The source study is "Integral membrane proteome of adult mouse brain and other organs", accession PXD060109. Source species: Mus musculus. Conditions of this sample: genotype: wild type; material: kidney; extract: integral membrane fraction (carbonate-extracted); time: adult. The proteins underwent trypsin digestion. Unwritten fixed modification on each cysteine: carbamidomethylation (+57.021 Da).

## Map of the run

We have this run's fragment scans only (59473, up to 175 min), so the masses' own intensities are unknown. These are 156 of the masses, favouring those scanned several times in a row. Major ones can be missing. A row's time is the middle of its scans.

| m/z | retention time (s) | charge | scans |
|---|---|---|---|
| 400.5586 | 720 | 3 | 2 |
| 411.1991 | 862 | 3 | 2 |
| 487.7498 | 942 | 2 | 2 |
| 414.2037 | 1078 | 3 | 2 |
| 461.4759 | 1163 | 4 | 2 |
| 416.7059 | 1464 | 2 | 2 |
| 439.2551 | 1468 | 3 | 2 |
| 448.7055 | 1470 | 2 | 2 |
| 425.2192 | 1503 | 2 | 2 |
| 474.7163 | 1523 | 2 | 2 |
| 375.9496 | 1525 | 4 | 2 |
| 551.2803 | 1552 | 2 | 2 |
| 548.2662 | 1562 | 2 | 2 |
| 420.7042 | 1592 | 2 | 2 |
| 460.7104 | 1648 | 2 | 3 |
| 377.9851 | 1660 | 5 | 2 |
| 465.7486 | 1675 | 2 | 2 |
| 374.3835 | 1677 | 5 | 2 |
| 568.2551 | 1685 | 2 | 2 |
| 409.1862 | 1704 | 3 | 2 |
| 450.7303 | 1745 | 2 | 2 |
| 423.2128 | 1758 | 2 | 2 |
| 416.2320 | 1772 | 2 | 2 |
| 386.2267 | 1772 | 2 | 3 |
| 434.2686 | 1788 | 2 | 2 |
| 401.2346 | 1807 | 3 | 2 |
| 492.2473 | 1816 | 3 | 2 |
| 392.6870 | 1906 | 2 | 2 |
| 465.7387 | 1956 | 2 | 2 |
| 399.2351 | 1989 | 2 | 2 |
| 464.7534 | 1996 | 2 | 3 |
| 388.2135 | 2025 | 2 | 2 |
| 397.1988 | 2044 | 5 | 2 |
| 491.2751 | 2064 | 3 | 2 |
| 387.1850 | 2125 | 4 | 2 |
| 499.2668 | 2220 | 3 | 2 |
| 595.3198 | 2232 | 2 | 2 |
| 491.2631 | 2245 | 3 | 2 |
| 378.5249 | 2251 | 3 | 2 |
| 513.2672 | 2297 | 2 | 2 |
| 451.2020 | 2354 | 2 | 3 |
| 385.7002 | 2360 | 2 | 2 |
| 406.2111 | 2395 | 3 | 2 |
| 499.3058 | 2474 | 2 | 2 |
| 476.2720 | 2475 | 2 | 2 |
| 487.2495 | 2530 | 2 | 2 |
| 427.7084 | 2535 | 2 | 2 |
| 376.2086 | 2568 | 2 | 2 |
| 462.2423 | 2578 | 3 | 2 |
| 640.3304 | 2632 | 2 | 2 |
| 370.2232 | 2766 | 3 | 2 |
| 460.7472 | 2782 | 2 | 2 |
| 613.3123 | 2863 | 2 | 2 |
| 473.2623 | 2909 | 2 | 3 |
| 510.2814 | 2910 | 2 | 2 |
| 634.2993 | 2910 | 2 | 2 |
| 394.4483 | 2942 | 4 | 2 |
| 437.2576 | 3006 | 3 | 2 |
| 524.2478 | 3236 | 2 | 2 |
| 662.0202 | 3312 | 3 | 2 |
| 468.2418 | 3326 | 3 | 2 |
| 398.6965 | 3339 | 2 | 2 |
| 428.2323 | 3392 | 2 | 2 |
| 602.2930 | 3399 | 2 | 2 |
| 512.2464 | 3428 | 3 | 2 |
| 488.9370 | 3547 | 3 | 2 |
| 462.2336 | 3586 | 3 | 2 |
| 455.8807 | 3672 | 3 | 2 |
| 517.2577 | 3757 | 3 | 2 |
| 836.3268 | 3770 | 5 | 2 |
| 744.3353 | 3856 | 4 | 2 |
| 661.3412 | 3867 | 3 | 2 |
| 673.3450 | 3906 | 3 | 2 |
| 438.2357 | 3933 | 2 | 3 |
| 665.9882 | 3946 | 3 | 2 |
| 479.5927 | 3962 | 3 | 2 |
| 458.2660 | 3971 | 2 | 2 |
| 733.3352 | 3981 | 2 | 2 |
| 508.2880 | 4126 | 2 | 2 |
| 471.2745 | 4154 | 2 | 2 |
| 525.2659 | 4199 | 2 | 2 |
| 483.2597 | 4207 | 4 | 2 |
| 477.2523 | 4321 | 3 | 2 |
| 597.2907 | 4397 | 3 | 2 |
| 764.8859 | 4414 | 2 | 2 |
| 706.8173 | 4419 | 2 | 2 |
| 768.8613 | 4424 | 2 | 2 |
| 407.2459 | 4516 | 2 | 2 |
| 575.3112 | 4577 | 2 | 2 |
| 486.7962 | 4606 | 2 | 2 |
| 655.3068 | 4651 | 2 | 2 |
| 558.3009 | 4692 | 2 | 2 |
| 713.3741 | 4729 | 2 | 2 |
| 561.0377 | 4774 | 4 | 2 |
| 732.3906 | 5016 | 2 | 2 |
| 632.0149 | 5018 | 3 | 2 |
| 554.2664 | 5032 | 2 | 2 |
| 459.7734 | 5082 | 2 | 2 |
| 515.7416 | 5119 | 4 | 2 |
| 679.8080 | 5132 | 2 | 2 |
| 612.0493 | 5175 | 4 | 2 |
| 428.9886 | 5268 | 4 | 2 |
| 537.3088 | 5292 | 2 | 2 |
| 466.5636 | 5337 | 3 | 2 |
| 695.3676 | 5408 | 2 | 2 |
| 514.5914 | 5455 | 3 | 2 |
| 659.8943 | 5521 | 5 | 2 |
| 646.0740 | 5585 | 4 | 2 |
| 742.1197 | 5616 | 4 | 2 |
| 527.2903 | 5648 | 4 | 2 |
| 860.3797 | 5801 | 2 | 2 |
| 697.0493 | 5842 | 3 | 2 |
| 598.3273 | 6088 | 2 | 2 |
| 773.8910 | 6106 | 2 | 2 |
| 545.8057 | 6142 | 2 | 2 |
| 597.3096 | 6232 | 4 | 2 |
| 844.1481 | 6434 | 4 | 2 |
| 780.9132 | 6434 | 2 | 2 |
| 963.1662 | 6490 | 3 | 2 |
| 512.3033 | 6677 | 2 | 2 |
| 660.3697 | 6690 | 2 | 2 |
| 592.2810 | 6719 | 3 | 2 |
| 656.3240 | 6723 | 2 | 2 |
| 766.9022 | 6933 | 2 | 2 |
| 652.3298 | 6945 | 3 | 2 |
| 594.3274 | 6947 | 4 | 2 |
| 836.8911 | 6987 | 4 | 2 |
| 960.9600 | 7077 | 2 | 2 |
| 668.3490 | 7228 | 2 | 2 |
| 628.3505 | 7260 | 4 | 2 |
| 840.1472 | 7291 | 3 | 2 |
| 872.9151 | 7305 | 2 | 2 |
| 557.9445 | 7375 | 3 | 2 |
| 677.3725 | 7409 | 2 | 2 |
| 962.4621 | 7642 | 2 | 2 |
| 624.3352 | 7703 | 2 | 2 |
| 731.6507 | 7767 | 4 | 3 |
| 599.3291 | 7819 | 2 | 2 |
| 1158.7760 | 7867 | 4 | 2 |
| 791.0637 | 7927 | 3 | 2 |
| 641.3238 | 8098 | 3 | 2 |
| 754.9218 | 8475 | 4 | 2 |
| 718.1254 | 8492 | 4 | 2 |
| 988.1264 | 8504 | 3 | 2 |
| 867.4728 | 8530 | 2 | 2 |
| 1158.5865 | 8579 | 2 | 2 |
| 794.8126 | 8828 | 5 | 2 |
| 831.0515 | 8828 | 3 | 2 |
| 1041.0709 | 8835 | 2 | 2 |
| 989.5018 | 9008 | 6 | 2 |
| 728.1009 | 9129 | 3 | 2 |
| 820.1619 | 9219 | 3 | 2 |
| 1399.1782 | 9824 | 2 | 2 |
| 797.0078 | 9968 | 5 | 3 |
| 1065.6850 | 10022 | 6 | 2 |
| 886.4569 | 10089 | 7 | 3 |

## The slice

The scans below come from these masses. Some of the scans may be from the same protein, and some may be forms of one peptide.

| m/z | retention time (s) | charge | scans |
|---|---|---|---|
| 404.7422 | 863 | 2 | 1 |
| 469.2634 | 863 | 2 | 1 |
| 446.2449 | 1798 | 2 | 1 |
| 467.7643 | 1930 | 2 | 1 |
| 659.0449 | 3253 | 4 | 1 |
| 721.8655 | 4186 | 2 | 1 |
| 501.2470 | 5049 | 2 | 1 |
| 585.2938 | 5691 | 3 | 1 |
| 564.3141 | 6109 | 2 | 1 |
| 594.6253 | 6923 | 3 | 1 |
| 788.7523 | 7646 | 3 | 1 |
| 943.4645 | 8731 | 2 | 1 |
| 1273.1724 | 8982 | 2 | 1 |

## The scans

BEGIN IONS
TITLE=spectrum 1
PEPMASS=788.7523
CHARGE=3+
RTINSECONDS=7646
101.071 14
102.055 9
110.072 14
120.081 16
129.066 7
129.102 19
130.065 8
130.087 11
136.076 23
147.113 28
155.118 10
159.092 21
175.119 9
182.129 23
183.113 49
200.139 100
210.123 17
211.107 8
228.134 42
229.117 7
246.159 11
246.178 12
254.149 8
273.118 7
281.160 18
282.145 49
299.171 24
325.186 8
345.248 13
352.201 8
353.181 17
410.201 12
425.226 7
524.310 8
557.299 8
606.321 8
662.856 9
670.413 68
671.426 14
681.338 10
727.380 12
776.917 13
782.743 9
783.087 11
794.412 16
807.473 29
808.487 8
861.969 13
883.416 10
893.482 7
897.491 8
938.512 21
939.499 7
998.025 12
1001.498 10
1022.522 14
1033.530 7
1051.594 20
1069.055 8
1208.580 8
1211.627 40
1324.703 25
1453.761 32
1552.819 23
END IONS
Best match: QVAAGGSAGLVEICLMHPLDVVK
Match confidence: firm
Competing matches: none
Protein: Mitochondrial 2-oxodicarboxylate carrier (Slc25a21, Q8BZ09)
Ion assignments: [(101.071, "a1"), (102.055, "E immonium"), (110.072, "H immonium"), (129.066, "int(AG)"), (129.102, "y1-H2O"), (130.087, "y1-NH3"), (147.113, "y1"), (200.139, "a2"), (210.123, "b2-H2O"), (211.107, "b2-NH3"), (228.134, "b2"), (229.117, "int(VE)"), (246.178, "y2"), (273.118, "int(AGGS)"), (281.160, "b3-H2O"), (282.145, "b3-NH3"), (299.171, "b3"), (345.248, "y3"), (352.201, "b4-H2O"), (353.181, "b4-NH3"), (410.201, "b5-NH3"), (524.310, "int(PLDVV)"), (606.321, "y10²⁺"), (662.856, "y11²⁺"), (670.413, "y6"), (681.338, "b9-H2O"), (727.380, "y12²⁺"), (776.917, "y13²⁺"), (782.743, "parent-H2O³⁺"), (783.087, "parent-NH3³⁺"), (794.412, "b10-H2O"), (807.473, "y7"), (861.969, "y15²⁺"), (893.482, "b11-H2O"), (897.491, "y16²⁺"), (938.512, "y8"), (998.025, "y19²⁺"), (1001.498, "b20-H2O²⁺"), (1022.522, "b12-H2O"), (1033.530, "y20²⁺"), (1051.594, "y9"), (1069.055, "y21²⁺"), (1211.627, "y10"), (1324.703, "y11"), (1453.761, "y12"), (1552.819, "y13")]

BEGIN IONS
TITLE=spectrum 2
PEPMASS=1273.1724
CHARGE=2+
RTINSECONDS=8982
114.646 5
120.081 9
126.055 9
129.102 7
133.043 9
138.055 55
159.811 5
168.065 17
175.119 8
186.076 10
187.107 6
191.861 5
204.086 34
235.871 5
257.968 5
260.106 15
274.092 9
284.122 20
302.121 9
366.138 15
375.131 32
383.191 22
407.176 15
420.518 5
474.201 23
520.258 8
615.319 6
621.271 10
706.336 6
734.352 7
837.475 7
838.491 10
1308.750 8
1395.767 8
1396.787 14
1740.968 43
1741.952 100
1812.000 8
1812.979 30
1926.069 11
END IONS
Best match: DVCVFLAPTFSGLTSISTFLLTR
Match confidence: good
Competing matches: none
Protein: Dolichyl-diphosphooligosaccharide--protein glycosyltransferase subunit STT3B (Stt3b, Q3TDQ1)
Ion assignments: [(120.081, "F immonium"), (133.043, "C(cam) immonium"), (175.119, "y1"), (187.107, "a2"), (375.131, "b3"), (407.176, "int(CVF)"), (474.201, "b4"), (520.258, "int(CVFL)"), (621.271, "b5"), (734.352, "b6"), (837.475, "y7"), (1308.750, "y12"), (1395.767, "y13"), (1740.968, "y16"), (1812.000, "y17")]

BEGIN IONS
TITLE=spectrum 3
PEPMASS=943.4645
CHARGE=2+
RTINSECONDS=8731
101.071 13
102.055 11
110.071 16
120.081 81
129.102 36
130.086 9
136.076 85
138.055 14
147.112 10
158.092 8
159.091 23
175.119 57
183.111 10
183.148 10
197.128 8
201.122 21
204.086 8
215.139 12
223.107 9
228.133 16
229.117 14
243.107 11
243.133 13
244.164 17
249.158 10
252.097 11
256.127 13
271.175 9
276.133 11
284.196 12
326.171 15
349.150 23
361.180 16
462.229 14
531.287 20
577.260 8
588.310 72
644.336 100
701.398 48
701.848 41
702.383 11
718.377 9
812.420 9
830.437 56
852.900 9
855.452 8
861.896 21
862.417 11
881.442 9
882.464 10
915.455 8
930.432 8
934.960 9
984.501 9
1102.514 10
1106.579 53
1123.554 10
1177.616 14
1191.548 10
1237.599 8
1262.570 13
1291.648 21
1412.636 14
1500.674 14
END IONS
Best match: (fo)-NILDDFREAYFWLR
Match confidence: speculative
Competing matches: none
Protein: Dolichyl-diphosphooligosaccharide--protein glycosyltransferase subunit STT3B (Stt3b, Q3TDQ1), if the peptide is right
Ion assignments: [(102.055, "E immonium"), (120.081, "F immonium"), (136.076, "Y immonium"), (158.092, "y1-NH3"), (159.091, "W immonium"), (175.119, "y1"), (228.133, "a2"), (256.127, "b2"), (271.175, "y2-NH3"), (644.336, "y9²⁺"), (701.848, "y10²⁺"), (855.452, "y6"), (934.960, "parent-NH3²⁺"), (984.501, "y7"), (1102.514, "b9"), (1412.636, "b11")]

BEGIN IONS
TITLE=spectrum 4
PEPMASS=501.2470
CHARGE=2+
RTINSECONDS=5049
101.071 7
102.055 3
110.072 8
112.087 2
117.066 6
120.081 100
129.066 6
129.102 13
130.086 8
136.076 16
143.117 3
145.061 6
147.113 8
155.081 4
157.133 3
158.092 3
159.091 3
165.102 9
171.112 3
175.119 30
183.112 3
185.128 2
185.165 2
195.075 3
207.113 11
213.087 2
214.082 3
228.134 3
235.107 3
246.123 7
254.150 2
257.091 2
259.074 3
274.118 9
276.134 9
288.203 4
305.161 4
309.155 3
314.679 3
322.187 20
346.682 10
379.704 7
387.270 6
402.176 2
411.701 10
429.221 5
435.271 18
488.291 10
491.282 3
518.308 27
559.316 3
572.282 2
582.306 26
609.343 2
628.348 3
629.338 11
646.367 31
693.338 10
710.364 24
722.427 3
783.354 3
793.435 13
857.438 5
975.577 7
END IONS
Best match: GSFQM(ox)IFR
Match confidence: firm
Competing matches: none
Protein: Mitochondrial 2-oxodicarboxylate carrier (Slc25a21, Q8BZ09)
Ion assignments: [(101.071, "Q immonium"), (112.087, "R-NH3 immonium"), (117.066, "a2"), (120.081, "F immonium"), (145.061, "b2"), (158.092, "y1-NH3"), (175.119, "y1"), (207.113, "int(SF-CO)"), (235.107, "int(SF)"), (274.118, "b3-H2O"), (276.134, "int(FQ)"), (305.161, "y2-NH3"), (322.187, "y2"), (402.176, "b4-H2O"), (429.221, "y6²⁺"), (435.271, "y3"), (518.308, "y4-CH4SO"), (582.306, "y4"), (646.367, "y5-CH4SO"), (693.338, "y5-NH3"), (710.364, "y5"), (793.435, "y6-CH4SO"), (857.438, "y6")]

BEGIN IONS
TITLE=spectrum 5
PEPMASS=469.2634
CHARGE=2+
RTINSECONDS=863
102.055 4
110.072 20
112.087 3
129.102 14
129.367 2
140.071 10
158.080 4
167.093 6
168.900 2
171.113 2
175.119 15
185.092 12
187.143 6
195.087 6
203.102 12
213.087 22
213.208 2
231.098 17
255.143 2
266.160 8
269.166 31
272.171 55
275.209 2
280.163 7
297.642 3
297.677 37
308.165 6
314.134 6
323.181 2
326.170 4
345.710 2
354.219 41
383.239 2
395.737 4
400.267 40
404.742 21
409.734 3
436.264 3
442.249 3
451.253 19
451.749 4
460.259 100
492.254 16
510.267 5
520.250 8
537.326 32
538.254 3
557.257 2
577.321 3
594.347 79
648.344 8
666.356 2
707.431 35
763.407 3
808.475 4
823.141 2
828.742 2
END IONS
Best match: ETLGHKPR
Match confidence: firm
Competing matches: none
Protein: Dolichyl-diphosphooligosaccharide--protein glycosyltransferase subunit STT3B (Stt3b, Q3TDQ1)
Ion assignments: [(102.055, "a1"), (110.072, "H immonium"), (112.087, "R-NH3 immonium"), (167.093, "int(GH-CO)"), (171.113, "int(LG)"), (175.119, "y1"), (195.087, "int(GH)"), (203.102, "a2"), (213.087, "b2-H2O"), (231.098, "b2"), (255.143, "y2-NH3"), (266.160, "int(HK)"), (269.166, "y4²⁺"), (272.171, "y2"), (297.677, "y5²⁺"), (323.181, "int(GHK)"), (326.170, "b3-H2O"), (345.710, "y6-NH3²⁺"), (354.219, "y6²⁺"), (383.239, "y3-NH3"), (395.737, "y7-H2O²⁺"), (400.267, "y3"), (404.742, "y7²⁺"), (436.264, "int(LGHK)"), (460.259, "parent-H2O²⁺"), (520.250, "b5-H2O"), (537.326, "y4"), (577.321, "y5-NH3"), (594.347, "y5"), (648.344, "b6-H2O"), (666.356, "b6"), (707.431, "y6"), (763.407, "b7"), (808.475, "y7")]

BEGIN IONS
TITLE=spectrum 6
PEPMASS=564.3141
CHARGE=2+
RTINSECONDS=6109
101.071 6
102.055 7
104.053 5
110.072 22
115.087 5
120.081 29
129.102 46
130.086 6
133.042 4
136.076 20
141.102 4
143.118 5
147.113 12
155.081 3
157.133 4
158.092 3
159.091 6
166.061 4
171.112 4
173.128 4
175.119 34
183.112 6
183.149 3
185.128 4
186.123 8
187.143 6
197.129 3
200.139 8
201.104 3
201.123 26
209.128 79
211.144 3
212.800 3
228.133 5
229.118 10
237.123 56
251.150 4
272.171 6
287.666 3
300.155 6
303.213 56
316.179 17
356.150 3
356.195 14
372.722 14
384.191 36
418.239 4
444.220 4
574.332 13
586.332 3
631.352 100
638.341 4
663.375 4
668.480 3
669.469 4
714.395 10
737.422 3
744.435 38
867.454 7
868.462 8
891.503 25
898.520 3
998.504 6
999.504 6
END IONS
Best match: unassigned

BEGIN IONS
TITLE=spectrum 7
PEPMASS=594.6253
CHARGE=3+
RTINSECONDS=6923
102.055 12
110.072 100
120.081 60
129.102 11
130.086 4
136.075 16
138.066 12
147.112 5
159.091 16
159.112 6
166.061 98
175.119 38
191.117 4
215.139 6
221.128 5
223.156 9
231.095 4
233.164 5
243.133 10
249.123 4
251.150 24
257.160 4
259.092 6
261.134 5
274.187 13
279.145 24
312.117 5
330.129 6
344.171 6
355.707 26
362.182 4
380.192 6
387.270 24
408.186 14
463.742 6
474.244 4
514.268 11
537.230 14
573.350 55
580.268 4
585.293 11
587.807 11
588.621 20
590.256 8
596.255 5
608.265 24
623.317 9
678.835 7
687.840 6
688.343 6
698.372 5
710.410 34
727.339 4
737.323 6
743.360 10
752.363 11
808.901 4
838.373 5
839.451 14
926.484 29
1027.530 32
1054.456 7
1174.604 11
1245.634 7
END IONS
Best match: (fo)-HLEEAFTSEHWLVR
Match confidence: good
Competing matches: none
Protein: Dolichyl-diphosphooligosaccharide--protein glycosyltransferase subunit STT3B (Stt3b, Q3TDQ1)
Ion assignments: [(102.055, "E immonium"), (110.072, "H immonium"), (120.081, "F immonium"), (138.066, "a1"), (159.091, "W immonium"), (166.061, "b1"), (175.119, "y1"), (215.139, "int(LE-CO)"), (221.128, "int(FT-CO)"), (243.133, "int(LE)"), (249.123, "int(FT)"), (251.150, "a2"), (257.160, "y2-NH3"), (259.092, "int(EE)"), (261.134, "b2-H2O"), (274.187, "y2"), (279.145, "b2"), (312.117, "int(EEA-H2O)"), (330.129, "int(EEA)"), (355.707, "y5²⁺"), (380.192, "a3"), (387.270, "y3"), (408.186, "b3"), (463.742, "y7²⁺"), (514.268, "y8²⁺"), (537.230, "b4"), (573.350, "y4"), (580.268, "a5"), (587.807, "y9²⁺"), (588.621, "parent-H2O³⁺"), (590.256, "b5-H2O"), (596.255, "b10-H2O²⁺"), (608.265, "b5"), (623.317, "y10²⁺"), (678.835, "y11-H2O²⁺"), (687.840, "y11²⁺"), (688.343, "y11²⁺+i"), (710.410, "y5"), (737.323, "b6-H2O"), (743.360, "y12-H2O²⁺"), (752.363, "y12²⁺"), (808.901, "y13²⁺"), (838.373, "b7-H2O"), (839.451, "y6"), (926.484, "y7"), (1027.530, "y8"), (1054.456, "b9-H2O"), (1174.604, "y9"), (1245.634, "y10")]

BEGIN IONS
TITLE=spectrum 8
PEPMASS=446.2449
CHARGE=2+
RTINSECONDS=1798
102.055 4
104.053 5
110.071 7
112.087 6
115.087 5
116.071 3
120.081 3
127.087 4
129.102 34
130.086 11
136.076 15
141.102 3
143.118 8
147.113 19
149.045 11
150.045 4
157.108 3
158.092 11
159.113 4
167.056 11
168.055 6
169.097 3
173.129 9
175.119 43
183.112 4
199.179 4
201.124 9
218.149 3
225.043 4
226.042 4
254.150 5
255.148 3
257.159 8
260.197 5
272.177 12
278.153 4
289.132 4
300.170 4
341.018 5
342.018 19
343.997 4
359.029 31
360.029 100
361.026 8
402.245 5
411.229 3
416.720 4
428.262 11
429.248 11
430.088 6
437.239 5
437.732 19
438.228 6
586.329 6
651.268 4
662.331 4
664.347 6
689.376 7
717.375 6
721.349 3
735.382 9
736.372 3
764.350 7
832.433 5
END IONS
Best match: RAASLSMR
Match confidence: firm
Competing matches: none
Protein: BCL2/adenovirus E1B 19 kDa protein-interacting protein 3-like (Bnip3l, Q9Z2F7)
Ion assignments: [(104.053, "M immonium"), (112.087, "R-NH3 immonium"), (157.108, "y1-H2O"), (158.092, "y1-NH3"), (175.119, "y1"), (289.132, "y2-NH3"), (437.239, "parent-H2O²⁺"), (437.732, "parent-NH3²⁺"), (586.329, "b6"), (664.347, "y6"), (689.376, "a7"), (717.375, "b7"), (735.382, "y7")]

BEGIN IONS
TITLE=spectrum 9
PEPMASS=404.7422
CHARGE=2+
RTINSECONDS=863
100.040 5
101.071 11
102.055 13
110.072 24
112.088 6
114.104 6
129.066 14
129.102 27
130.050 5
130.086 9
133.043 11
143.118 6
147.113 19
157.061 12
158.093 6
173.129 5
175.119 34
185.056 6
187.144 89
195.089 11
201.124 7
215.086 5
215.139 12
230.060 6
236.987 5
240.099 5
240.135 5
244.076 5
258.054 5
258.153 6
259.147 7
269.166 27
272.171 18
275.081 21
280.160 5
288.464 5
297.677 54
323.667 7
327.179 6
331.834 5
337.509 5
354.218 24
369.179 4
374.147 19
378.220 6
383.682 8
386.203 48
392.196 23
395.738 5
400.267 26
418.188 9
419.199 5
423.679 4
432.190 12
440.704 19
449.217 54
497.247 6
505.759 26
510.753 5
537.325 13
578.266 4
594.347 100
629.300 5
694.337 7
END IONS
Relative to scan 5, this peptide measures about 129.04 Da lighter. The peaks in common include that scan's y1, y2, y3, y5, y5²⁺ and y6²⁺.
Best match: TLGHKPR
Match confidence: firm
Competing matches: none
Protein: Dolichyl-diphosphooligosaccharide--protein glycosyltransferase subunit STT3B (Stt3b, Q3TDQ1)
Ion assignments: [(110.072, "H immonium"), (112.088, "R-NH3 immonium"), (158.093, "y1-NH3"), (175.119, "y1"), (187.144, "a2"), (195.089, "int(GH)"), (215.139, "b2"), (272.171, "y2"), (297.677, "y5²⁺"), (354.218, "y6²⁺"), (395.738, "parent-H2O²⁺"), (400.267, "y3"), (594.347, "y5")]

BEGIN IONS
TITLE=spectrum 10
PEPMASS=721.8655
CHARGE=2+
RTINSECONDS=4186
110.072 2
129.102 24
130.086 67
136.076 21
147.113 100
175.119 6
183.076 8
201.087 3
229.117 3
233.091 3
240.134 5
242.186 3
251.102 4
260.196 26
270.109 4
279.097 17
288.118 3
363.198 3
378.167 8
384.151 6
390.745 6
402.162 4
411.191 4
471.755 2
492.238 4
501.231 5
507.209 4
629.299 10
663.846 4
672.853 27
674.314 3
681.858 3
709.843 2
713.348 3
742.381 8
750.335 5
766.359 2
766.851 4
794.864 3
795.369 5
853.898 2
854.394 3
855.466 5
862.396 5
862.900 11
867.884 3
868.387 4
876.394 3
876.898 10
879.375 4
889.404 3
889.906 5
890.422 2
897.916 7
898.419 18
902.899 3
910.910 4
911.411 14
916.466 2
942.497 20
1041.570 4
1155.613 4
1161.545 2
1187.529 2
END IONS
Best match: (ac)-SASNVSLLHETSR
Match confidence: firm
Competing matches: none
Protein: Mitochondrial 2-oxodicarboxylate carrier (Slc25a21, Q8BZ09)
Ion assignments: [(110.072, "H immonium"), (175.119, "y1"), (183.076, "b2-H2O"), (201.087, "b2"), (270.109, "b3-H2O"), (288.118, "b3"), (363.198, "y3"), (384.151, "b4-H2O"), (402.162, "b4"), (471.755, "y8²⁺"), (492.238, "y4"), (501.231, "b5"), (629.299, "y5"), (713.348, "parent-NH3²⁺"), (742.381, "y6"), (855.466, "y7"), (942.497, "y8"), (1041.570, "y9"), (1155.613, "y10")]

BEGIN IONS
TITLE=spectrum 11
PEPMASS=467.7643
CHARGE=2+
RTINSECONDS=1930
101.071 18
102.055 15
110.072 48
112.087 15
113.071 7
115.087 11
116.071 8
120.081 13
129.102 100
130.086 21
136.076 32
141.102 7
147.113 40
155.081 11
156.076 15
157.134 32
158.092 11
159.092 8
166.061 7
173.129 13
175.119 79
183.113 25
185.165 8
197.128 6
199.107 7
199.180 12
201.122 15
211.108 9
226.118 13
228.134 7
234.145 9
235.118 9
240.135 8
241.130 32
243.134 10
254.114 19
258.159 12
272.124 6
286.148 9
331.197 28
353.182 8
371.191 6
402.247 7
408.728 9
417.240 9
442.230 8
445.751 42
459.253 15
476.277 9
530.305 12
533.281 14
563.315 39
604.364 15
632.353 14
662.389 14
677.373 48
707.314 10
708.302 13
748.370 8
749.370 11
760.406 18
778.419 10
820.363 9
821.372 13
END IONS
Best match: TRFQVQR
Match confidence: firm
Competing matches: none
Protein: Mitochondrial 2-oxodicarboxylate carrier (Slc25a21, Q8BZ09)
Ion assignments: [(101.071, "Q immonium"), (112.087, "R-NH3 immonium"), (120.081, "F immonium"), (158.092, "y1-NH3"), (175.119, "y1"), (241.130, "b2-NH3"), (258.159, "b2"), (286.148, "y2-NH3"), (402.247, "y3"), (408.728, "y6-NH3²⁺"), (417.240, "y6²⁺"), (459.253, "parent-NH3²⁺"), (530.305, "y4"), (533.281, "b4"), (632.353, "b5"), (677.373, "y5"), (760.406, "b6")]

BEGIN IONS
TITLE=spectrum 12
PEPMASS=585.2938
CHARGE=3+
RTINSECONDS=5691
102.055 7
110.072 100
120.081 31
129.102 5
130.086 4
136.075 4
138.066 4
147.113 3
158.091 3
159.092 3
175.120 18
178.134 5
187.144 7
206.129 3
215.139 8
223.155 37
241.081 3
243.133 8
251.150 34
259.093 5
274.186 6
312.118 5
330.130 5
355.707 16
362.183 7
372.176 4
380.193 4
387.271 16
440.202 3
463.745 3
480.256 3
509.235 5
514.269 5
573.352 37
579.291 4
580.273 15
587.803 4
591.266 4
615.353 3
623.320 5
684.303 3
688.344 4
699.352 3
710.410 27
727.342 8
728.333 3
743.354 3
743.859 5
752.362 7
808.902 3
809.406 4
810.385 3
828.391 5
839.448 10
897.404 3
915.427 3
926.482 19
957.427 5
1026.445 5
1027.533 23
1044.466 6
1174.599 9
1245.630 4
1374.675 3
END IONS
Relative to scan 7, this peptide measures about 27.99 Da lighter. The peaks in common include scan 7's y8, y8²⁺, y9, y9²⁺, y10, y10²⁺, y12²⁺ and y13²⁺. Moved by the same mass: that scan's b2 to 251.150, b3 to 380.193, b4 to 509.235, b5 to 580.273.
Best match: HLEEAFTSEHWLVR
Match confidence: firm
Competing matches: none
Protein: Dolichyl-diphosphooligosaccharide--protein glycosyltransferase subunit STT3B (Stt3b, Q3TDQ1)
Ion assignments: [(102.055, "E immonium"), (110.072, "H immonium"), (120.081, "F immonium"), (158.091, "y1-NH3"), (159.092, "W immonium"), (175.120, "y1"), (215.139, "int(LE-CO)"), (223.155, "a2"), (241.081, "int(EE-H2O)"), (243.133, "int(LE)"), (251.150, "b2"), (259.093, "int(EE)"), (274.186, "y2"), (312.118, "int(EEA-H2O)"), (330.130, "int(EEA)"), (355.707, "y5²⁺"), (362.183, "b3-H2O"), (372.176, "int(LEE)"), (380.193, "b3"), (387.271, "y3"), (463.745, "y7²⁺"), (509.235, "b4"), (514.269, "y8²⁺"), (573.352, "y4"), (579.291, "parent-H2O³⁺"), (580.273, "b5"), (587.803, "y9²⁺"), (591.266, "b10²⁺"), (623.320, "y10²⁺"), (684.303, "b11²⁺"), (710.410, "y5"), (727.342, "b6"), (743.354, "y12-H2O²⁺"), (743.859, "y12-NH3²⁺"), (752.362, "y12²⁺"), (808.902, "y13²⁺"), (809.406, "y13²⁺+i"), (810.385, "b7-H2O"), (828.391, "b7"), (839.448, "y6"), (897.404, "b8-H2O"), (915.427, "b8"), (926.482, "y7"), (1026.445, "b9-H2O"), (1027.533, "y8"), (1044.466, "b9"), (1174.599, "y9"), (1245.630, "y10"), (1374.675, "y11")]

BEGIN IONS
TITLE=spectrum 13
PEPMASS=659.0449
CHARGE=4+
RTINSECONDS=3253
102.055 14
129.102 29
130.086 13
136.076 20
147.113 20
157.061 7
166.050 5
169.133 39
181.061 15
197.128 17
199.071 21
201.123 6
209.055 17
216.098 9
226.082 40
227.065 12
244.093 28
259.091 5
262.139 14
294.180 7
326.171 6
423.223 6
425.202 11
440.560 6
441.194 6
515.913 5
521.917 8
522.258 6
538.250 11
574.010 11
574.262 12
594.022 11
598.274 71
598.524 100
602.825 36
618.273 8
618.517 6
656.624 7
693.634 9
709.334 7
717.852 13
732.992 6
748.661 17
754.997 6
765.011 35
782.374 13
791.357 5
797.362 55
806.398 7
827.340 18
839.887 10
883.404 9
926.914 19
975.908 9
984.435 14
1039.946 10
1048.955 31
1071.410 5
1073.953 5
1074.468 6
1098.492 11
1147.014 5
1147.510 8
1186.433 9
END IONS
Best match: ENPPVEDSSDEDDKRNPGNLYDK
Match confidence: firm
Competing matches: none
Protein: Dolichyl-diphosphooligosaccharide--protein glycosyltransferase subunit STT3B (Stt3b, Q3TDQ1)
Ion assignments: [(102.055, "a1"), (129.102, "y1-H2O"), (130.086, "y1-NH3"), (136.076, "Y immonium"), (147.113, "y1"), (169.133, "int(PV-CO)"), (197.128, "int(PV)"), (216.098, "a2"), (226.082, "b2-H2O"), (227.065, "b2-NH3"), (244.093, "b2"), (262.139, "y2"), (294.180, "int(PPV)"), (326.171, "int(PVE)"), (423.223, "int(PPVE)"), (425.202, "y3"), (440.560, "y11³⁺"), (521.917, "y13³⁺"), (538.250, "int(PPVED)"), (574.010, "y20⁴⁺"), (574.262, "y20⁴⁺+i"), (598.274, "y21⁴⁺"), (598.524, "y21⁴⁺+i"), (602.825, "y10²⁺"), (656.624, "y17³⁺"), (709.334, "y12-NH3²⁺"), (717.852, "y12²⁺"), (765.011, "y20³⁺"), (782.374, "y13²⁺"), (797.362, "y21³⁺"), (806.398, "y7"), (839.887, "y14²⁺"), (883.404, "y15²⁺"), (926.914, "y16²⁺"), (984.435, "y17²⁺"), (1048.955, "y18²⁺"), (1098.492, "y19²⁺"), (1147.014, "y20²⁺"), (1147.510, "y20²⁺+i")]

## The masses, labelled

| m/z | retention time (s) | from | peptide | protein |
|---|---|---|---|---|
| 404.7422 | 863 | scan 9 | TLGHKPR | Stt3b |
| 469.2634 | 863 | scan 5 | ETLGHKPR | Stt3b |
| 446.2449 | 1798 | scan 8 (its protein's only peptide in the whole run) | RAASLSMR | Bnip3l (rests on one peptide) |
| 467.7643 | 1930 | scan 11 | TRFQVQR | Slc25a21 |
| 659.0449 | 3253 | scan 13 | ENPPVEDSSDEDDKRNPGNLYDK | Stt3b |
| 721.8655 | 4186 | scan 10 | (ac)-SASNVSLLHETSR | Slc25a21 |
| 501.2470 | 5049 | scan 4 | GSFQM(ox)IFR | Slc25a21 |
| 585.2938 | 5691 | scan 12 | HLEEAFTSEHWLVR | Stt3b |
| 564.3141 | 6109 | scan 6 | not assigned | - |
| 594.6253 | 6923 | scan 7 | (fo)-HLEEAFTSEHWLVR | Stt3b |
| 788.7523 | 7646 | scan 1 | QVAAGGSAGLVEICLMHPLDVVK | Slc25a21 |
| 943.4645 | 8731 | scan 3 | (fo)-NILDDFREAYFWLR (only a guess) | Stt3b, if the peptide is right |
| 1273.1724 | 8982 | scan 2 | DVCVFLAPTFSGLTSISTFLLTR | Stt3b |

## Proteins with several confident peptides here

- Scans 1, 4, 10 and 11: 4 peptides of Mitochondrial 2-oxodicarboxylate carrier (Slc25a21, Q8BZ09). These scans cover residues 2-44 and 57-64 of its 298 residues.
- Scans 2, 5, 7, 9, 12 and 13: 5 peptides of Dolichyl-diphosphooligosaccharide--protein glycosyltransferase subunit STT3B (Stt3b, Q3TDQ1). These scans cover residues 165-187, 488-510, 752-765 and 776-783 of its 823 residues. Scan 3 may belong here too.